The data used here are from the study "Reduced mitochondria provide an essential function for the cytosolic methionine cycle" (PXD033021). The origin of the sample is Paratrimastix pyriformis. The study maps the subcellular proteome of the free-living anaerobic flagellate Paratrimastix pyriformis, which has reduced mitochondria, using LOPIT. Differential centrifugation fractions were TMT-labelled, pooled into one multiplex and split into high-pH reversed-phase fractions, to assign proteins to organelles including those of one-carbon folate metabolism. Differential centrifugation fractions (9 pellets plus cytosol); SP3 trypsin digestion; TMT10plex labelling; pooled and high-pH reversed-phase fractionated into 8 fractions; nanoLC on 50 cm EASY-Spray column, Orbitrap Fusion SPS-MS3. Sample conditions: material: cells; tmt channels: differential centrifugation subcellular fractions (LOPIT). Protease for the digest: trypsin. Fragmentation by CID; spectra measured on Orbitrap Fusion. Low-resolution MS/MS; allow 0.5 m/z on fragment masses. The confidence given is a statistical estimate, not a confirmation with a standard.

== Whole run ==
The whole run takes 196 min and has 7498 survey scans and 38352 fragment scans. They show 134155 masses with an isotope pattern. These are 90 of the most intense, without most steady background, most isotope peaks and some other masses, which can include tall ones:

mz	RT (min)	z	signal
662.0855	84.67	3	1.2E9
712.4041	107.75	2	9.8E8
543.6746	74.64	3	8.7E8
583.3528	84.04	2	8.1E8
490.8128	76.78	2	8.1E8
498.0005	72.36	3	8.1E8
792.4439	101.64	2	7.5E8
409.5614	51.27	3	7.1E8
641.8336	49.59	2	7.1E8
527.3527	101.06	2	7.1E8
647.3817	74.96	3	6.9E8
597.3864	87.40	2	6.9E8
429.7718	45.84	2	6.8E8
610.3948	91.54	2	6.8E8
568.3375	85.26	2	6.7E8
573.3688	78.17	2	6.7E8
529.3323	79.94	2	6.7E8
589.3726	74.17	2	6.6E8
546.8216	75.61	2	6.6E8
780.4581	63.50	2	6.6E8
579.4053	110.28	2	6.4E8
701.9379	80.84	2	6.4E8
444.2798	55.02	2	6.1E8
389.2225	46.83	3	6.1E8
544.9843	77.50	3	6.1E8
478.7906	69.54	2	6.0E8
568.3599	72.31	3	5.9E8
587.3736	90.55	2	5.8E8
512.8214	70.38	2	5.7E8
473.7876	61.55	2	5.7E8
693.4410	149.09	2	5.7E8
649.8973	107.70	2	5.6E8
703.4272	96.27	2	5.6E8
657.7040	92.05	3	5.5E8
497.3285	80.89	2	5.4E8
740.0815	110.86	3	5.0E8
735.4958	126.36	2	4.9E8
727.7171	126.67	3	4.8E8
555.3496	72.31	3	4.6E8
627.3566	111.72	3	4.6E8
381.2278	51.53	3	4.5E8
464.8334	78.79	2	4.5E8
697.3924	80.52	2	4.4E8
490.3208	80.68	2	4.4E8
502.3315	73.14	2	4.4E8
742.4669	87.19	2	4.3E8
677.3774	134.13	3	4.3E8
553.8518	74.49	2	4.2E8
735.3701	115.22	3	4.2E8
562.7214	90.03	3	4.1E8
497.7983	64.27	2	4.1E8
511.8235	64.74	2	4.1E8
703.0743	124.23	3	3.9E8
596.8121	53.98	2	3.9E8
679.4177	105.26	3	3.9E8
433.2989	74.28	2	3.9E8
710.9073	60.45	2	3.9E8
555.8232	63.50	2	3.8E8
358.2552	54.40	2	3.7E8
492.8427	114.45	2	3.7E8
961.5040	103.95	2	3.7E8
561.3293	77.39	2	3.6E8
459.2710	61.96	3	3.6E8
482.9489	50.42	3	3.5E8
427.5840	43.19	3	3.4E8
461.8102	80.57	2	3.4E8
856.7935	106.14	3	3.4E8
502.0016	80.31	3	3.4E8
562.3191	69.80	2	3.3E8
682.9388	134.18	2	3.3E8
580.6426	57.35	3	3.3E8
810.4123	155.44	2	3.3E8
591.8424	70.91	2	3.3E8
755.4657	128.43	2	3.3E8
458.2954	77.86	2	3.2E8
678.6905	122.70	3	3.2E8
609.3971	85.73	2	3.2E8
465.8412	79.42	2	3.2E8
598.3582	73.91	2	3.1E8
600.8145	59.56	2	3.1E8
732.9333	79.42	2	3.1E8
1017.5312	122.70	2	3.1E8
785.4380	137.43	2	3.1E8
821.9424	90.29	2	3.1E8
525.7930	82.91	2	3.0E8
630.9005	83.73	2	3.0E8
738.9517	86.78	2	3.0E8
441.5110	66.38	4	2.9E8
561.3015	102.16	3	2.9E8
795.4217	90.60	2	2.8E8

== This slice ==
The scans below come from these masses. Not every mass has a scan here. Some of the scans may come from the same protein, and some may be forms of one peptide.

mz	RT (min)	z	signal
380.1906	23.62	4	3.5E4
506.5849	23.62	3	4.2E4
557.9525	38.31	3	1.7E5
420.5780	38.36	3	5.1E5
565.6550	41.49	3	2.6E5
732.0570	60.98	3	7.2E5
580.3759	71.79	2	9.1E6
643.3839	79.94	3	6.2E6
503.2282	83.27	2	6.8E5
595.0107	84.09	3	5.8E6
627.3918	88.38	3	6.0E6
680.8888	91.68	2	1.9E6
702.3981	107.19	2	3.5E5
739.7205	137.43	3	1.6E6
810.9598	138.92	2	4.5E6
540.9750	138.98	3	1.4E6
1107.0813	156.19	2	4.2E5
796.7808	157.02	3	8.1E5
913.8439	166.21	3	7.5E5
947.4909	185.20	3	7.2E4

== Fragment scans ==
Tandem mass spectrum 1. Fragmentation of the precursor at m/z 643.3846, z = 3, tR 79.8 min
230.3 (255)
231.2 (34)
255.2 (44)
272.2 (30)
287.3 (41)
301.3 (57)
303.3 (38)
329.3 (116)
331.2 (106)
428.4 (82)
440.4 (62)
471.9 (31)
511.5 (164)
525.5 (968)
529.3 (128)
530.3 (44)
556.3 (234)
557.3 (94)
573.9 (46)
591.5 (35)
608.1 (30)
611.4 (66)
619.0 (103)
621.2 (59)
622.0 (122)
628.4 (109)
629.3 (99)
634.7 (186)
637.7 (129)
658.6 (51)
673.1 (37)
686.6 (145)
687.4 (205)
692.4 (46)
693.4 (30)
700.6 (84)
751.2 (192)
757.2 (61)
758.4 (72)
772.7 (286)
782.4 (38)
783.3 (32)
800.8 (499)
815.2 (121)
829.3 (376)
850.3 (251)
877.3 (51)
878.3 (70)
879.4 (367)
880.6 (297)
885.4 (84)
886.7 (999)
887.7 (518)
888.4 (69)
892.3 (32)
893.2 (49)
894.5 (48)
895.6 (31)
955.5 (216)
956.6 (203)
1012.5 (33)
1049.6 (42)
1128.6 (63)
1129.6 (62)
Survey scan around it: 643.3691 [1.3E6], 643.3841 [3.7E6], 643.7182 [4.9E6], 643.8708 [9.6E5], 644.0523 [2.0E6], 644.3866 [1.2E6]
Fragment assignments:
m/z 272.2: y2+
m/z 301.3: a1+
m/z 329.3: b1+
m/z 428.4: b2+
m/z 440.4: y8++
m/z 525.5: b5++
m/z 529.3: b3+
m/z 530.3: b3+ isotope
m/z 556.3: y5+
m/z 557.3: y5+ isotope
m/z 573.9: b6++
m/z 619.0: y9++
m/z 637.7: precursor-H2O+++
m/z 687.4: b8++
m/z 692.4: b4+
m/z 700.6: y10++
m/z 751.2: y11++
m/z 772.7: b10++
m/z 782.4: y7+
m/z 800.8: y12++
m/z 829.3: b11++
m/z 879.4: y8+
m/z 1049.6: b5+
Call: [+229.1629]-VVTYK[+229.1629]PPEGNLPR
ID confidence: 0.99
Protein: Uncharacterized protein (PAPYR_9879, A0ABQ8UB17)

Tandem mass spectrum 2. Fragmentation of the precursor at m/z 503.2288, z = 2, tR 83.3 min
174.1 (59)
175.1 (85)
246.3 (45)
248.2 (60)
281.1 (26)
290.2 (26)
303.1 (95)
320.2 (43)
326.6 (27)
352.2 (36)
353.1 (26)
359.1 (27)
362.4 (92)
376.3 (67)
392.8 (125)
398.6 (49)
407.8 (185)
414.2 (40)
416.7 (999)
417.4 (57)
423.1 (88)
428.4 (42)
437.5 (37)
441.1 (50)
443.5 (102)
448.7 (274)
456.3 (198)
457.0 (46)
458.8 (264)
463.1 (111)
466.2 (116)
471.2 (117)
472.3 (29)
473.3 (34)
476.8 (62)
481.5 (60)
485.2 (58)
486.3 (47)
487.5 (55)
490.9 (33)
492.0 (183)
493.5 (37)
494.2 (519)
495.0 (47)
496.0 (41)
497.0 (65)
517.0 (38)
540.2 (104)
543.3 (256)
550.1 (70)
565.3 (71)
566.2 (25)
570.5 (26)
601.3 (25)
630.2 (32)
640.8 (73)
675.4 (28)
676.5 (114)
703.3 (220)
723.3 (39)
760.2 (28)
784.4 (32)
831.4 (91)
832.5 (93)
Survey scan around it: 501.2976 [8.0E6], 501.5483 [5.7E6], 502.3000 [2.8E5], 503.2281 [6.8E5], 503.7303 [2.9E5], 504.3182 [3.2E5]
Fragment assignments:
m/z 174.1: b1+
m/z 175.1: y1+
m/z 246.3: y2+
m/z 303.1: b2+
m/z 407.8: y7-H2O++
m/z 416.7: y7++
m/z 456.3: y4+
m/z 463.1: b3+
m/z 494.2: precursor-H2O++
m/z 543.3: y5+
m/z 550.1: b4+
m/z 703.3: y6+
m/z 831.4: b7+
m/z 832.5: y7+
Call: [+42.0106]-MEC[+57.0215]SPLAR
ID confidence: 0.99
Protein: Actin-related protein 2/3 complex subunit 5 (PAPYR_9074, A0ABQ8UDB2)

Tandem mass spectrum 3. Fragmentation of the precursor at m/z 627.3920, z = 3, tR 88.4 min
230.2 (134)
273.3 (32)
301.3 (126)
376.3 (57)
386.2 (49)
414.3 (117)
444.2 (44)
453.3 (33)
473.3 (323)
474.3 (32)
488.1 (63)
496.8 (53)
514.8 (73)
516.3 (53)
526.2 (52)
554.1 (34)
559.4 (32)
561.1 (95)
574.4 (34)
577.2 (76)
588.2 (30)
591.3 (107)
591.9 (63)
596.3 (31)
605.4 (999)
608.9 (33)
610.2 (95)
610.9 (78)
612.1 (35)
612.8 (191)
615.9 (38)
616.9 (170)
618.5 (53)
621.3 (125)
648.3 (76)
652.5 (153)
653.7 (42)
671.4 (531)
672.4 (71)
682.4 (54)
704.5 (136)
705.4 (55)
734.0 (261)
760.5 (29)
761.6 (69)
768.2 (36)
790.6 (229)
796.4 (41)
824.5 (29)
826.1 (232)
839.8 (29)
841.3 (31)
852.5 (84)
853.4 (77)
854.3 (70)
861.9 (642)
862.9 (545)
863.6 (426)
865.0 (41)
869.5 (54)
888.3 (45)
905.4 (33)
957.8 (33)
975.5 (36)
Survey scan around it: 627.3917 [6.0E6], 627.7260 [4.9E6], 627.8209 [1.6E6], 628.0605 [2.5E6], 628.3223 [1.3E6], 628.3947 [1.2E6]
Fragment assignments:
m/z 273.3: a1+
m/z 301.3: b1+
m/z 376.3: y1+
m/z 386.2: a2+
m/z 414.3: b2+
m/z 473.3: y2+
m/z 474.3: y2+ isotope
m/z 514.8: y5++
m/z 559.4: b3-H2O+
m/z 574.4: y3+
m/z 577.2: b3+
m/z 605.4: b7++
m/z 616.9: y7++
m/z 648.3: b4+
m/z 652.5: y8++
m/z 671.4: y4+
m/z 672.4: y4+ isotope
m/z 704.5: b9++
m/z 734.0: y9++
m/z 790.6: y10++
m/z 852.5: b6+
Call: [+229.1629]-AIYAGFK[+229.1629]PTPK[+229.1629]
ID confidence: 0.99
Protein: Actin-related protein 2/3 complex subunit 5 (PAPYR_9074, A0ABQ8UDB2)

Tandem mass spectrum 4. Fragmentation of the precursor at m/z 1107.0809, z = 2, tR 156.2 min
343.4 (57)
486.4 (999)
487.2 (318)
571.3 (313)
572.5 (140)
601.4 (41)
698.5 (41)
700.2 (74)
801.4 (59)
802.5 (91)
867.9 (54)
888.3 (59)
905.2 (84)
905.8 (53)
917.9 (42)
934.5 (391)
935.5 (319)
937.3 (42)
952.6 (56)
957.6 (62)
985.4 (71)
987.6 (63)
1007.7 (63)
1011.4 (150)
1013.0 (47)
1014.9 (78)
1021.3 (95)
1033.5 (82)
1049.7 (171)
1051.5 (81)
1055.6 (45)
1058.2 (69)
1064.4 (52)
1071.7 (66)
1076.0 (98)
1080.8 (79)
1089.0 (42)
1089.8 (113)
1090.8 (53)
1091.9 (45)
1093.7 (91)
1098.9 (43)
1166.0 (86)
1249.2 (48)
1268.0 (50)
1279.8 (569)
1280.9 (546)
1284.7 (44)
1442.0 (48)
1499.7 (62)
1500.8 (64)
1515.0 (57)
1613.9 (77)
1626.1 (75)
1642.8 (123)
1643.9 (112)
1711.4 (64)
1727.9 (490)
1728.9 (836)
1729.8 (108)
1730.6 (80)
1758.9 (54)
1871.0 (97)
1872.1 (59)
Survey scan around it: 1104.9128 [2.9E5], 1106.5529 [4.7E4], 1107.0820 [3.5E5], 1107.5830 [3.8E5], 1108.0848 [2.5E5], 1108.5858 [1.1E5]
Fragment assignments:
m/z 343.4: b1+
m/z 486.4: y4+
m/z 487.2: y4+ isotope
m/z 571.3: b3+
m/z 572.5: b3+ isotope
m/z 601.4: y5+
m/z 801.4: b5+
m/z 934.5: y8+
m/z 1033.5: b7-H2O+
m/z 1049.7: y9+
m/z 1051.5: b7+
m/z 1279.8: b9+
m/z 1280.9: b9+ isotope
m/z 1499.7: b11+
m/z 1500.8: b11+ isotope
m/z 1642.8: y14+
m/z 1643.9: y14+ isotope
m/z 1727.9: b13+
m/z 1871.0: y16+
m/z 1872.1: y16+ isotope
Call: [+229.1629]-LLDETSYLN[+0.9840]GYIDPLTR
ID confidence: 0.99
Protein: Uncharacterized protein (PAPYR_9879, A0ABQ8UB17)

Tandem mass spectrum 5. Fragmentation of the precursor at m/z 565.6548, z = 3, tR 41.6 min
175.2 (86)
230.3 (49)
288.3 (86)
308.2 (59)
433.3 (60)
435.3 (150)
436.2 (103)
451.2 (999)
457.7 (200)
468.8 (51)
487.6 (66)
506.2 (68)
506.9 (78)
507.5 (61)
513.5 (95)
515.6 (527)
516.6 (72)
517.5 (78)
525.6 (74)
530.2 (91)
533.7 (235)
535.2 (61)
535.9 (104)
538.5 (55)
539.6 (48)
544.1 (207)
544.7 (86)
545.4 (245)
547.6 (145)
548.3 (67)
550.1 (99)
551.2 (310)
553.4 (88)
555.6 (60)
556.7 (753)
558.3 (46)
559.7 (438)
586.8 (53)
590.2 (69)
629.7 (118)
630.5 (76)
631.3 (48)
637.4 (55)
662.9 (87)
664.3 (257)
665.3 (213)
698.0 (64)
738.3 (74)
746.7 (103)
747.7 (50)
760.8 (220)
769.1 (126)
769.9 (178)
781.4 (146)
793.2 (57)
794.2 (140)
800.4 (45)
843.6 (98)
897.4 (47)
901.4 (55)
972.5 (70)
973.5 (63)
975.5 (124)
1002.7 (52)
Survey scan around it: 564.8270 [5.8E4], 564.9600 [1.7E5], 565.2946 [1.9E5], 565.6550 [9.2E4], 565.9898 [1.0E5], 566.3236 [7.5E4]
Fragment assignments: nothing assigned
Call: no confident match

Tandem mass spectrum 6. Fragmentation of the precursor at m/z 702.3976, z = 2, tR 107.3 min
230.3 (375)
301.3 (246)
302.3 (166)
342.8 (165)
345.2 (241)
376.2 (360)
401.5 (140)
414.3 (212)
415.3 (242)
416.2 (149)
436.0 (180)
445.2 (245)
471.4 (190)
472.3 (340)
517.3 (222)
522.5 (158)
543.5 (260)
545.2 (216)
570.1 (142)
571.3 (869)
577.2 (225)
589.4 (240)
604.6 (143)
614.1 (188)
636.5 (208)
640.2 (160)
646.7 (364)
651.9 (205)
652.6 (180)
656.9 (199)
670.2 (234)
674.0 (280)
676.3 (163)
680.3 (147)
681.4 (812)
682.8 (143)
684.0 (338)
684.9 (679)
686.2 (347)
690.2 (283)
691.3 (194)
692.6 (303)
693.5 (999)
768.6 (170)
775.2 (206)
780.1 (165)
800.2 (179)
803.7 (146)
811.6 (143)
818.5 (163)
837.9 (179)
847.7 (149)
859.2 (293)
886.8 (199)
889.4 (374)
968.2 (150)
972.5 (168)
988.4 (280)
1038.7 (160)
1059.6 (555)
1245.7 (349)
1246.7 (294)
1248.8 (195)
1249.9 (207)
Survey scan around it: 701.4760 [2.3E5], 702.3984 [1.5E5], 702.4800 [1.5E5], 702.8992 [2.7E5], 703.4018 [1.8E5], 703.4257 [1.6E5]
Fragment assignments:
m/z 345.2: b1+ or y3+
m/z 414.3: b2-H2O+
m/z 416.2: y4+
m/z 517.3: a3+
m/z 545.2: b3+
m/z 693.5: precursor-H2O++
m/z 818.5: b5+
m/z 889.4: b6+
m/z 972.5: y9+
m/z 988.4: b7+
m/z 1059.6: y10+
Call: [+229.1629]-DSIC[+57.0215]LAVAIGR
ID confidence: 0.99
Protein: Equilibrative Nucleoside Transporter (PAPYR_2860, A0ABQ8UUF7)

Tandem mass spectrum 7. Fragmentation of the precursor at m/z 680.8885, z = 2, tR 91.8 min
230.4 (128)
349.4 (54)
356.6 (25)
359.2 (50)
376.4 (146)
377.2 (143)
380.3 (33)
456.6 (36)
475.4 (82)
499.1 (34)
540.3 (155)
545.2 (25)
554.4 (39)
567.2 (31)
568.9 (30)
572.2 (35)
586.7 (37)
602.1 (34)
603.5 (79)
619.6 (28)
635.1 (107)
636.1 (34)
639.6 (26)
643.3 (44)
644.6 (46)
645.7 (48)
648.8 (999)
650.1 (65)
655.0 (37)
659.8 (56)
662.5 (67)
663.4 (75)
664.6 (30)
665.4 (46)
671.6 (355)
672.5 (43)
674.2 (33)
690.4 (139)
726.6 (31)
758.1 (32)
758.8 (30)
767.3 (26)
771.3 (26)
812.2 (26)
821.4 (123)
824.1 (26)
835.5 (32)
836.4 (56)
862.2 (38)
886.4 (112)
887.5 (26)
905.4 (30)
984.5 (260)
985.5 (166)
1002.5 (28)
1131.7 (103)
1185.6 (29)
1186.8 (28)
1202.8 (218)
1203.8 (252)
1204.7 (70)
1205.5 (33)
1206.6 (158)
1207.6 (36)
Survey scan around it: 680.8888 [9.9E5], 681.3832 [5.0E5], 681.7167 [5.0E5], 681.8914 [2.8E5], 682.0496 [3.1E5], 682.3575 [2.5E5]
Fragment assignments:
m/z 359.2: y1-NH3+
m/z 376.4: y1+
m/z 377.2: b1+
m/z 475.4: y2+
m/z 540.3: b2+
m/z 603.5: y3+
m/z 643.3: a3+
m/z 671.6: precursor-H2O++
m/z 690.4: y4+
m/z 821.4: y5+
m/z 886.4: b5+
m/z 887.5: b5+ isotope
m/z 984.5: y6+
m/z 985.5: b6+
Call: [+229.1629]-FYMSQVK[+229.1629]
ID confidence: 0.99
Protein: Equilibrative Nucleoside Transporter (PAPYR_2860, A0ABQ8UUF7)

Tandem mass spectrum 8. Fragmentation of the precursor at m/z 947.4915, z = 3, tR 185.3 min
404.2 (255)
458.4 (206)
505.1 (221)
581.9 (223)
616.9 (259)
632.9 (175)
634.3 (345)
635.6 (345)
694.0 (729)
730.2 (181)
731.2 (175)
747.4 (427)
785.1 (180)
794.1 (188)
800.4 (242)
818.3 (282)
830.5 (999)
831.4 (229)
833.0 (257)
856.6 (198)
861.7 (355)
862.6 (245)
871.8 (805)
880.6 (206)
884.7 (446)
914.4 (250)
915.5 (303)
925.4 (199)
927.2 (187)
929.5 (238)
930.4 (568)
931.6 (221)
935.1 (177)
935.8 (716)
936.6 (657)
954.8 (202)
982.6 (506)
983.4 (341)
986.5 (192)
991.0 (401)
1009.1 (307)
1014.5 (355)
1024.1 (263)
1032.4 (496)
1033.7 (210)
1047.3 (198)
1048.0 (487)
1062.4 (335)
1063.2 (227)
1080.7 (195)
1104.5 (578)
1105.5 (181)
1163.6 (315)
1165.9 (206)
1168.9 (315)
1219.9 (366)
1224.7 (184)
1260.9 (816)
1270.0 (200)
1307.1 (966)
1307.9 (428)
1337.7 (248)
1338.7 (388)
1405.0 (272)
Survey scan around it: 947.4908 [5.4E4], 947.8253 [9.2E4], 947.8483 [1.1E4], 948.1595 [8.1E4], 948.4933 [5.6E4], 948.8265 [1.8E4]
Fragment assignments:
m/z 404.2: y4+
m/z 458.4: b7++
m/z 634.3: y6+
m/z 747.4: y7+ or b5+
m/z 800.4: b6-H2O+
m/z 818.3: b6+
m/z 830.5: b15-H2O++
m/z 914.4: y9-NH3+
m/z 915.5: b7+
m/z 931.6: y9+
m/z 991.0: b18++
m/z 1048.0: y21++ or b19++
m/z 1163.6: y11+
m/z 1168.9: b21++
m/z 1260.9: b23-H2O++
m/z 1270.0: b23++
Call: [+229.1629]-ETTADAPFVGSVSSVMTAILETTGAR
ID confidence: 0.90
Protein: Uncharacterized protein (PAPYR_1850, A0ABQ8UTQ3)

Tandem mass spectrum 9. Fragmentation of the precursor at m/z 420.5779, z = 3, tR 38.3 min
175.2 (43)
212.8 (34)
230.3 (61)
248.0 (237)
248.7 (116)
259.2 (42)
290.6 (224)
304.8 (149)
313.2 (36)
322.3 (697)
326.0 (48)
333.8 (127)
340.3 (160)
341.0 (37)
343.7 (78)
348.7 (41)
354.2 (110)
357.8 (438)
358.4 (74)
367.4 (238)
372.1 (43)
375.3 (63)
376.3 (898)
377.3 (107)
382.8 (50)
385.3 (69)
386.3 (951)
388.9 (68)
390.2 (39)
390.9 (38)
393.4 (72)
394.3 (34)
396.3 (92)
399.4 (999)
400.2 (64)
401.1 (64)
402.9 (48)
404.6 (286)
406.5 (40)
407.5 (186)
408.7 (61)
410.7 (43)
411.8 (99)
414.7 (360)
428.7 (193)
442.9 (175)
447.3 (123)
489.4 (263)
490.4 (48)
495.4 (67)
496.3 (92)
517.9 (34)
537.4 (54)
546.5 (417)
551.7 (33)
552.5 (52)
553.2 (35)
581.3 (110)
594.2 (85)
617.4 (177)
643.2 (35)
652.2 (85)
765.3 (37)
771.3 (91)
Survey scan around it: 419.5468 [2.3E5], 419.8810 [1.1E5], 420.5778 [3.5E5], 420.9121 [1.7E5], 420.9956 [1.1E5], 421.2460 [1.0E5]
Fragment assignments:
m/z 322.3: b3++
m/z 357.8: b4++
m/z 367.4: b1+
m/z 376.3: y1+
m/z 377.3: y1+ isotope
m/z 382.8: y5++
m/z 386.3: b5++
m/z 414.7: precursor-H2O+++
m/z 442.9: b6++
m/z 447.3: y6++
m/z 489.4: y2+
m/z 490.4: y2+ isotope
m/z 496.3: b2+
m/z 546.5: y3+
m/z 617.4: y4+
m/z 771.3: b5+
Call: [+229.1629]-HEM[+15.9949]AGIK[+229.1629]
ID confidence: 0.99
Protein: Uncharacterized protein (PAPYR_9879, A0ABQ8UB17)

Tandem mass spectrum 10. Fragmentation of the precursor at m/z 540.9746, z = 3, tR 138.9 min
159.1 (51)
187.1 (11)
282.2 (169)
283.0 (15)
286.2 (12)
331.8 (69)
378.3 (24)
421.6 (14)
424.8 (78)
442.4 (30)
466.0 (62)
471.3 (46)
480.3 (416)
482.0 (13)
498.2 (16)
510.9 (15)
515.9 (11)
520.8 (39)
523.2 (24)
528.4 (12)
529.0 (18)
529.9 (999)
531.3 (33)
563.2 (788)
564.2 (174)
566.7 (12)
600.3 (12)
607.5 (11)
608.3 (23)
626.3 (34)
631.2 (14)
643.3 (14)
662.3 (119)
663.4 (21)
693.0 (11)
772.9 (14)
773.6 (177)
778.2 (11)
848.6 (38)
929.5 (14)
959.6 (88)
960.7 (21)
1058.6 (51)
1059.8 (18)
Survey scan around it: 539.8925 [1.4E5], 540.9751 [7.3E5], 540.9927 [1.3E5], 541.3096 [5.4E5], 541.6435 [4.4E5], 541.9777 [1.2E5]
Fragment assignments:
m/z 159.1: imm W
m/z 282.2: y4++
m/z 331.8: y5++
m/z 378.3: b5-H2O++
m/z 424.8: y6++
m/z 442.4: b2+
m/z 471.3: b6-H2O++
m/z 480.3: b6++
m/z 520.8: b7-H2O++
m/z 529.9: b7++
m/z 563.2: y4+
m/z 564.2: y4+ isotope
m/z 608.3: b4-H2O+
m/z 626.3: b4+
m/z 662.3: y5+
m/z 663.4: y5+ isotope
m/z 773.6: b5+
m/z 848.6: y6+
m/z 959.6: b6+
m/z 960.7: b6+ isotope
m/z 1058.6: b7+
m/z 1059.8: b7+ isotope
Call: [+229.1629]-LVPSFWVPYQR
ID confidence: 0.99
Protein: Equilibrative Nucleoside Transporter (PAPYR_2860, A0ABQ8UUF7)

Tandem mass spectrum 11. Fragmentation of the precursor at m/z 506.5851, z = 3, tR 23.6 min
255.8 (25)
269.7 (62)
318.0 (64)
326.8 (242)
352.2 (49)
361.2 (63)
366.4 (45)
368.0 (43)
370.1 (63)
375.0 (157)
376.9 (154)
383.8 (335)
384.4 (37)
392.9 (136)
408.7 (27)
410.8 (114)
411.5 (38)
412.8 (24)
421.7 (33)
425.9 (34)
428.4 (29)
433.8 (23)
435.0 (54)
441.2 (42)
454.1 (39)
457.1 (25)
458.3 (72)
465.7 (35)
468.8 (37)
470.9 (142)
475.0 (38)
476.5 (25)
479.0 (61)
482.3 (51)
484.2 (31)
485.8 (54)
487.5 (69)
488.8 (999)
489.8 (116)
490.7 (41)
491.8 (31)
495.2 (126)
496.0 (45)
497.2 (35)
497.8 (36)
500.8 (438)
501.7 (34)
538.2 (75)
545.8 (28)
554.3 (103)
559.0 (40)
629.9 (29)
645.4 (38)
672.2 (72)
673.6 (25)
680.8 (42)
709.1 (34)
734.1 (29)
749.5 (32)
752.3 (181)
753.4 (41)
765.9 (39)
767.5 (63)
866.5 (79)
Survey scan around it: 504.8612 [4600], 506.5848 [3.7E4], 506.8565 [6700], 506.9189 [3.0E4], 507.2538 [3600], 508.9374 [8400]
Fragment assignments:
m/z 326.8: b4++
m/z 375.0: b5-H2O++ or b5-NH3++
m/z 376.9: y6++
m/z 383.8: b5++
m/z 500.8: precursor-H2O+++
m/z 538.2: b3+
m/z 554.3: b8++
m/z 752.3: y6+
m/z 753.4: y6+ isotope
m/z 866.5: y7+
Call: [+229.1629]-GNHNNPEDVHR
ID confidence: 0.95
Protein: Phosphotransferase enzyme family protein (PAPYR_2797, A0ABQ8US84)

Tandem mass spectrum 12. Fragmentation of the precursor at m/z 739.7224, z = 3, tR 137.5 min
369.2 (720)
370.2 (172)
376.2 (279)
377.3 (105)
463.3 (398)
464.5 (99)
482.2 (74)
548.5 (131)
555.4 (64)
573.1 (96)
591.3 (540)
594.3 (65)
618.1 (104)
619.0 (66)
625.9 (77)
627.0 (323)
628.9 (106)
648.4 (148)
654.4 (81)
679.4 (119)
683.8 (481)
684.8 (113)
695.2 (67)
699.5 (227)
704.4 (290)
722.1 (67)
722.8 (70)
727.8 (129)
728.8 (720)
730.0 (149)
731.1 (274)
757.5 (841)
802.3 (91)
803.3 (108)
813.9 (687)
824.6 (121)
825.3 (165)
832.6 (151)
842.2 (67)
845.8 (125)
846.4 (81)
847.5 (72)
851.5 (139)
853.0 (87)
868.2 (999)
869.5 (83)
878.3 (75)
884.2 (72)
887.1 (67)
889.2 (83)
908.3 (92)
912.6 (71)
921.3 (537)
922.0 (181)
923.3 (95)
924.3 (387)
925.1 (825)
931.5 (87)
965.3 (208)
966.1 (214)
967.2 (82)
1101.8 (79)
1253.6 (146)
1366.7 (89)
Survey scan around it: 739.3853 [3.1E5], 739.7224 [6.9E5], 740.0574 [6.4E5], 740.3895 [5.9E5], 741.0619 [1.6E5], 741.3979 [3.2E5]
Fragment assignments:
m/z 376.2: y1+
m/z 463.3: y2+
m/z 464.5: y2+ isotope
m/z 591.3: y3+
m/z 627.0: b8++
m/z 683.8: b9++
m/z 704.4: y4+
m/z 757.5: b10++
m/z 813.9: b11++
m/z 846.4: b5+
m/z 851.5: y5+
m/z 912.6: b13-H2O++
m/z 921.3: b13++
m/z 1253.6: b8+
m/z 1366.7: b9+
Call: [+229.1629]-MLEDQYEDLFIQSK[+229.1629]
ID confidence: 0.90
Protein: Dynein regulatory complex protein 10 (PAPYR_11157, A0ABQ8U687)

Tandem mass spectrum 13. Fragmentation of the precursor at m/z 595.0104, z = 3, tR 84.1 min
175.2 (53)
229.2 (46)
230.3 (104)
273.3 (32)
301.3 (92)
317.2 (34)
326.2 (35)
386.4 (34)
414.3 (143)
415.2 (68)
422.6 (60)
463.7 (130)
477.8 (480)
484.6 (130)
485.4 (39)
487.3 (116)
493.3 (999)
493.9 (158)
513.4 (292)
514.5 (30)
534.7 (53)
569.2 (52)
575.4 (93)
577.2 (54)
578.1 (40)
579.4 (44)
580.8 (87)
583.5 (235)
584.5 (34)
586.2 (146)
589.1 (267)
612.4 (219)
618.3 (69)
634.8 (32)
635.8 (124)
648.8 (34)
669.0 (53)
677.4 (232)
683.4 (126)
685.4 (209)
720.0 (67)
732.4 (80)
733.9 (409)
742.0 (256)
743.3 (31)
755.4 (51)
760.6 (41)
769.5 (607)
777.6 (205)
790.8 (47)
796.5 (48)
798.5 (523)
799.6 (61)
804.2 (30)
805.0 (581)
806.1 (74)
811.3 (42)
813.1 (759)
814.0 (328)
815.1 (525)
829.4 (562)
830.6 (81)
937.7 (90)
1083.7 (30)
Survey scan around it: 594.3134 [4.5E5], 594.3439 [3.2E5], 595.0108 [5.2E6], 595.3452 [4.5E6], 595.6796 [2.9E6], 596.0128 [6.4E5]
Fragment assignments:
m/z 175.2: y1+
m/z 301.3: b1+
m/z 317.2: y3+
m/z 386.4: a2+
m/z 414.3: b2+
m/z 477.8: b7++
m/z 487.3: y5+
m/z 493.3: y9++
m/z 513.4: b3+
m/z 514.5: b3+ isotope
m/z 577.2: y11-H2O++
m/z 583.5: b9++
m/z 586.2: y11++
m/z 589.1: precursor-H2O+++
m/z 612.4: b4+
m/z 618.3: y6+
m/z 635.8: y12++
m/z 648.8: b10++
m/z 677.4: b11++
m/z 683.4: b5+
m/z 685.4: y13++
m/z 732.4: y7+
m/z 733.9: b12++
m/z 742.0: y14++
m/z 769.5: b13++
m/z 798.5: b6+
m/z 799.6: b6+ isotope
m/z 805.0: b14++
m/z 829.4: y8+
m/z 830.6: y8+ isotope
Call: [+229.1629]-ALVVADRPNMGLAAR
ID confidence: 0.99
Protein: Uncharacterized protein (PAPYR_3560, A0ABQ8UQ65)

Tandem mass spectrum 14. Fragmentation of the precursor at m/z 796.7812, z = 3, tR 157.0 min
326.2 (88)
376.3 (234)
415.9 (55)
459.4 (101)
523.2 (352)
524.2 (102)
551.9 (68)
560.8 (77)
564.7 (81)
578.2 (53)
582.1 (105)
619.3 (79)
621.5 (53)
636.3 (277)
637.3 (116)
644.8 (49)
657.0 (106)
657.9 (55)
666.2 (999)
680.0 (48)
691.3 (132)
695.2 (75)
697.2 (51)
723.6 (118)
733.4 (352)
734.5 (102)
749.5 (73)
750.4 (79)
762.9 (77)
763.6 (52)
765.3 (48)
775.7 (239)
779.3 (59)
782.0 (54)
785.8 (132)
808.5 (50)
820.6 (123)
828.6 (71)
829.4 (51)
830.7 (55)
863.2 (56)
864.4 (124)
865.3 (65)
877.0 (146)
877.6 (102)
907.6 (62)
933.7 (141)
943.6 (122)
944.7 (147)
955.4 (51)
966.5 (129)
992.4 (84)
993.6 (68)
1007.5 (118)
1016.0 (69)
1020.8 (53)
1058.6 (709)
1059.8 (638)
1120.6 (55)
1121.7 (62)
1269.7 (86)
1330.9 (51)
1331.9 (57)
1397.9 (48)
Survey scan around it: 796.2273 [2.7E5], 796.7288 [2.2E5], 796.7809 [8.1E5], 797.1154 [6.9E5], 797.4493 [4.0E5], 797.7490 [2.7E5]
Fragment assignments:
m/z 376.3: y1+
m/z 523.2: y2+
m/z 524.2: y2+ isotope
m/z 560.8: y7++
m/z 578.2: b8++
m/z 636.3: y3+
m/z 637.3: y3+ isotope
m/z 657.0: y9-H2O++
m/z 666.2: y9++
m/z 723.6: y10++
m/z 733.4: b4+
m/z 734.5: b4+ isotope
m/z 749.5: y4+
m/z 762.9: b11++
m/z 820.6: b12++
m/z 828.6: y12++
m/z 864.4: y5+
m/z 865.3: y5+ isotope
m/z 933.7: b14++
m/z 943.6: b6+
m/z 1007.5: b15++
m/z 1016.0: y15++
m/z 1058.6: b7+
m/z 1120.6: y7+
m/z 1330.9: y9+
Call: [+229.1629]-EFLNPLDPIQQDLLM[+15.9949]K[+229.1629]
ID confidence: 0.99
Protein: Actin-related protein 2/3 complex subunit 5 (PAPYR_9074, A0ABQ8UDB2)

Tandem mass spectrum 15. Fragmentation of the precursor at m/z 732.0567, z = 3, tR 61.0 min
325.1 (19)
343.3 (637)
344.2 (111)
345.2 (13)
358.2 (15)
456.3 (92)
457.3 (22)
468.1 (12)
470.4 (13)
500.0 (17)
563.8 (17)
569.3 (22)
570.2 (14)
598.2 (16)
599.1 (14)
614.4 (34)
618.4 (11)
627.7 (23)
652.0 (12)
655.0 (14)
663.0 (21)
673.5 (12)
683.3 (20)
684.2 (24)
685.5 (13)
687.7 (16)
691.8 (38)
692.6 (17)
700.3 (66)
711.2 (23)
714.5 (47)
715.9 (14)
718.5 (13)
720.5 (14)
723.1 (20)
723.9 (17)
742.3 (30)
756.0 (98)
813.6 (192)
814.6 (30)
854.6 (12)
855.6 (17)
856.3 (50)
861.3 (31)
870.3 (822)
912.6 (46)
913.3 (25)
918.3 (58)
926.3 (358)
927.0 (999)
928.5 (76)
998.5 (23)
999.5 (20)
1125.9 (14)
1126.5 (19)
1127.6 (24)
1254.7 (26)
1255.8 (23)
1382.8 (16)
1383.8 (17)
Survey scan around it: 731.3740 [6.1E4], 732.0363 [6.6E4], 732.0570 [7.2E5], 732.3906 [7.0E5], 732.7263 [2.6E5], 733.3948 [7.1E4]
Fragment assignments:
m/z 343.3: y3+
m/z 456.3: y4+
m/z 457.3: y4+ isotope
m/z 569.3: y5+
m/z 614.4: b3+
m/z 627.7: b8++
m/z 663.0: y11++
m/z 684.2: y6+
m/z 691.8: b9++
m/z 714.5: a4+
m/z 742.3: b4+
m/z 756.0: b10++
m/z 813.6: b11++
m/z 870.3: b12++ or b5+
m/z 926.3: b13++
m/z 998.5: b6+
m/z 1254.7: b8+
m/z 1255.8: b8+ isotope
Call: [+229.1629]-QQQQQQQQQQDLIPAR
ID confidence: 0.99
Protein: Gamma-tubulin complex component 3 (PAPYR_10136, A0ABQ8U6N5)

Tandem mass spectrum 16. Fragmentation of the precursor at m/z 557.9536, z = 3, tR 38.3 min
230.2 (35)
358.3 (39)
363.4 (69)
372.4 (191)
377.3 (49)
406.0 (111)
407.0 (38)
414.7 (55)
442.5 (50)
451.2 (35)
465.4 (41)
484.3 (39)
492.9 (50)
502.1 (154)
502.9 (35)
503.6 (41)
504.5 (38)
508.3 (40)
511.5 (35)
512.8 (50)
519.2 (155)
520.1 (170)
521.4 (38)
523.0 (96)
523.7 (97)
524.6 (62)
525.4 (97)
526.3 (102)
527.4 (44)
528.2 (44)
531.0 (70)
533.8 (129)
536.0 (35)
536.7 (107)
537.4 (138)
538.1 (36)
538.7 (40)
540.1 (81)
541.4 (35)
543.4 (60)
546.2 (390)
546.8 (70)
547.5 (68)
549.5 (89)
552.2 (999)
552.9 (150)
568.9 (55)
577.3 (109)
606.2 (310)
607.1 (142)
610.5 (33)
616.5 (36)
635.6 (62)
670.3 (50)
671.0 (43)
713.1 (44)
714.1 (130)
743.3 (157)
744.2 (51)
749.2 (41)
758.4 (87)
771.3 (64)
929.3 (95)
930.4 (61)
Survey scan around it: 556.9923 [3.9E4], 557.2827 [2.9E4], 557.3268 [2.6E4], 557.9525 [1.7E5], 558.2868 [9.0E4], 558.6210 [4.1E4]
Fragment assignments:
m/z 451.2: y8++
m/z 519.2: y4+
m/z 533.8: b9++
m/z 537.4: y10++
m/z 552.2: precursor-H2O+++
m/z 606.2: y5+
m/z 607.1: y5+ isotope
m/z 670.3: b5+
m/z 714.1: b12++
m/z 743.3: y6+
m/z 744.2: y6+ isotope
m/z 749.2: b13++
m/z 771.3: b6+
m/z 929.3: b8+
m/z 930.4: b8+ isotope
Call: [+229.1629]-QGSPATGTHSLC[+57.0215]AR
ID confidence: 0.99
Protein: Uncharacterized protein (PAPYR_3560, A0ABQ8UQ65)

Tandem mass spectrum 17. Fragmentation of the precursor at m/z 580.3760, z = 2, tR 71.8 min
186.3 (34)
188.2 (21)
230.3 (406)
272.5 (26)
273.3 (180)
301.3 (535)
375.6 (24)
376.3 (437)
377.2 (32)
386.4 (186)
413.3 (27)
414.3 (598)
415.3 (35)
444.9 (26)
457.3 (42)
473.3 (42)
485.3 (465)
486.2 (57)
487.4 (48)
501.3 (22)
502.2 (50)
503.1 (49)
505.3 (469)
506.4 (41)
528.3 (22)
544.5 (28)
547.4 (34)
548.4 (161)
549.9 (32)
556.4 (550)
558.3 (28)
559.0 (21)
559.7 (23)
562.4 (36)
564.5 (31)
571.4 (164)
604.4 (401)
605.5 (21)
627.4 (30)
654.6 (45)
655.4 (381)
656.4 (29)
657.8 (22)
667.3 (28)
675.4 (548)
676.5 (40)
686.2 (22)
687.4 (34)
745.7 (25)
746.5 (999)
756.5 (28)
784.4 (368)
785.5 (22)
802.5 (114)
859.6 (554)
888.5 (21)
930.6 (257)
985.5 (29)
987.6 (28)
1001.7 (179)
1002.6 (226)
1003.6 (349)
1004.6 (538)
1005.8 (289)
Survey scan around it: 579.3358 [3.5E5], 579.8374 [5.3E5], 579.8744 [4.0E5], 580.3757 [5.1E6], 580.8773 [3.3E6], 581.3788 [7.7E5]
Fragment assignments:
m/z 273.3: a1+
m/z 301.3: b1+
m/z 376.3: y1+
m/z 377.2: y1+ isotope
m/z 386.4: a2+
m/z 414.3: b2+
m/z 415.3: b2+ isotope
m/z 457.3: a3+
m/z 485.3: b3+
m/z 486.2: b3+ isotope
m/z 505.3: y2+
m/z 506.4: y2+ isotope
m/z 556.4: b4+
m/z 571.4: precursor-H2O++
m/z 604.4: y3+
m/z 605.5: y3+ isotope
m/z 655.4: b5+
m/z 656.4: b5+ isotope
m/z 675.4: y4+
m/z 676.5: y4+ isotope
m/z 746.5: y5+
m/z 756.5: a6+
m/z 784.4: b6+
m/z 785.5: b6+ isotope
m/z 859.6: y6+
Call: [+229.1629]-AIAAVEK[+229.1629]
ID confidence: 0.99
Protein: Uncharacterized protein (PAPYR_9879, A0ABQ8UB17)

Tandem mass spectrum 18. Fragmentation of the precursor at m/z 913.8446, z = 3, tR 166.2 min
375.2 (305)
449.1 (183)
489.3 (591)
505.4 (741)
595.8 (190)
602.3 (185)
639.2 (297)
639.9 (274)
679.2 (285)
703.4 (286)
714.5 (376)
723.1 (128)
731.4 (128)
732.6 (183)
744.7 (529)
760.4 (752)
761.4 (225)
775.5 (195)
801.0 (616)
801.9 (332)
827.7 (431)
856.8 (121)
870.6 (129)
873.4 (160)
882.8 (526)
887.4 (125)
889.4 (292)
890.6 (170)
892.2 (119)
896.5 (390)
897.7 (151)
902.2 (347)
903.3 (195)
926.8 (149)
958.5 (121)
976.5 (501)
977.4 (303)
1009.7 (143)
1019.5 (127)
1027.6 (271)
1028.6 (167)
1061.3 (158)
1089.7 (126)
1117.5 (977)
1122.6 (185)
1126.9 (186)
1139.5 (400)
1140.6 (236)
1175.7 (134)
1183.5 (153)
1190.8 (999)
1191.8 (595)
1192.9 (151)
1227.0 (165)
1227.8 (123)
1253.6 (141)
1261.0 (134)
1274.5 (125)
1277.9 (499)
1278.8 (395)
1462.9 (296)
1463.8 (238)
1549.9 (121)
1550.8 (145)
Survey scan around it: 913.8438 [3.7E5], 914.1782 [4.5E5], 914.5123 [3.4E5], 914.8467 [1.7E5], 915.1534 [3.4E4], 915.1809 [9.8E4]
Fragment assignments:
m/z 375.2: y3+
m/z 489.3: y4+
m/z 602.3: y5+
m/z 703.4: y6+
m/z 714.5: b5+
m/z 723.1: y13-H2O++
m/z 744.7: b12++
m/z 760.4: y7+
m/z 761.4: y7+ isotope
m/z 775.5: y14++
m/z 801.0: b13++
m/z 882.8: b14++
m/z 889.4: y8+
m/z 890.6: y8+ isotope
m/z 896.5: b7-H2O+
m/z 897.7: b7-H2O+ isotope
m/z 958.5: y9-H2O+
m/z 976.5: y9+
m/z 977.4: y9+ isotope
m/z 1009.7: b8-H2O+
m/z 1019.5: b17++
m/z 1027.6: b8+
m/z 1028.6: b8+ isotope
m/z 1122.6: y10-NH3+
m/z 1139.5: y10+
m/z 1140.6: y10+ isotope
m/z 1183.5: b20++
m/z 1190.8: b9+
m/z 1191.8: b9+ isotope
m/z 1462.9: y13+
m/z 1463.8: y13+ isotope
m/z 1549.9: y14+
m/z 1550.8: y14+ isotope
Call: [+229.1629]-INASVLSLYSPILYSEGTLNSIR
ID confidence: 0.99
Protein: Uncharacterized protein (PAPYR_9879, A0ABQ8UB17)

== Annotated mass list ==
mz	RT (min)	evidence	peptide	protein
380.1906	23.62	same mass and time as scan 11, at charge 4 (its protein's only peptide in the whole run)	[+229.1629]-GNHNNPEDVHR	Phosphotransferase enzyme family protein (A0ABQ8US84) (rests on one peptide)
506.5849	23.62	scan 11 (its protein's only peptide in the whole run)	[+229.1629]-GNHNNPEDVHR	Phosphotransferase enzyme family protein (A0ABQ8US84) (rests on one peptide)
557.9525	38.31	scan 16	[+229.1629]-QGSPATGTHSLC[+57.0215]AR	Uncharacterized protein (A0ABQ8UQ65)
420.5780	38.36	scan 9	[+229.1629]-HEM[+15.9949]AGIK[+229.1629]	Uncharacterized protein (A0ABQ8UB17)
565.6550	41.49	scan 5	unassigned	-
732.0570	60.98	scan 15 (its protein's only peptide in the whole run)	[+229.1629]-QQQQQQQQQQDLIPAR	Gamma-tubulin complex component 3 (A0ABQ8U6N5) (rests on one peptide)
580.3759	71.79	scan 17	[+229.1629]-AIAAVEK[+229.1629]	Uncharacterized protein (A0ABQ8UB17)
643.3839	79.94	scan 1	[+229.1629]-VVTYK[+229.1629]PPEGNLPR	Uncharacterized protein (A0ABQ8UB17)
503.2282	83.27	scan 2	[+42.0106]-MEC[+57.0215]SPLAR	Actin-related protein 2/3 complex subunit 5 (A0ABQ8UDB2)
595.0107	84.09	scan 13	[+229.1629]-ALVVADRPNMGLAAR	Uncharacterized protein (A0ABQ8UQ65)
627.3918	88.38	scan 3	[+229.1629]-AIYAGFK[+229.1629]PTPK[+229.1629]	Actin-related protein 2/3 complex subunit 5 (A0ABQ8UDB2)
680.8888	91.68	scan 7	[+229.1629]-FYMSQVK[+229.1629]	Equilibrative Nucleoside Transporter (A0ABQ8UUF7)
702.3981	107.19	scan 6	[+229.1629]-DSIC[+57.0215]LAVAIGR	Equilibrative Nucleoside Transporter (A0ABQ8UUF7)
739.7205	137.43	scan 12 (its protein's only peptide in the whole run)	[+229.1629]-MLEDQYEDLFIQSK[+229.1629]	Dynein regulatory complex protein 10 (A0ABQ8U687) (rests on one peptide)
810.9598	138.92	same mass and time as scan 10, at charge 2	[+229.1629]-LVPSFWVPYQR	Equilibrative Nucleoside Transporter (A0ABQ8UUF7)
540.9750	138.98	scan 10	[+229.1629]-LVPSFWVPYQR	Equilibrative Nucleoside Transporter (A0ABQ8UUF7)
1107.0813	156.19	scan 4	[+229.1629]-LLDETSYLN[+0.9840]GYIDPLTR	Uncharacterized protein (A0ABQ8UB17)
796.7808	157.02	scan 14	[+229.1629]-EFLNPLDPIQQDLLM[+15.9949]K[+229.1629]	Actin-related protein 2/3 complex subunit 5 (A0ABQ8UDB2)
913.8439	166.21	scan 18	[+229.1629]-INASVLSLYSPILYSEGTLNSIR	Uncharacterized protein (A0ABQ8UB17)
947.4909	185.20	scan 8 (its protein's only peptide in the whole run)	[+229.1629]-ETTADAPFVGSVSSVMTAILETTGAR	Uncharacterized protein (A0ABQ8UTQ3) (rests on one peptide)

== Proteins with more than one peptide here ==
- Scans 1, 4, 9, 17 and 18: 5 peptides of Uncharacterized protein (PAPYR_9879, A0ABQ8UB17). These scans cover residues 71-87, 332-354, 486-498, 643-649 and 837-843 of its 867 residues.
- Scans 2, 3 and 14: 3 peptides of Actin-related protein 2/3 complex subunit 5 (PAPYR_9074, A0ABQ8UDB2). These scans cover residues 1-8 and 64-90 of its 145 residues.
- Scans 6, 7 and 10: 3 peptides of Equilibrative Nucleoside Transporter (PAPYR_2860, A0ABQ8UUF7). These scans cover residues 207-213 and 357-378 of its 459 residues.
- Scans 13 and 16: 2 peptides of Uncharacterized protein (PAPYR_3560, A0ABQ8UQ65). These scans cover residues 41-54 and 88-102 of its 297 residues.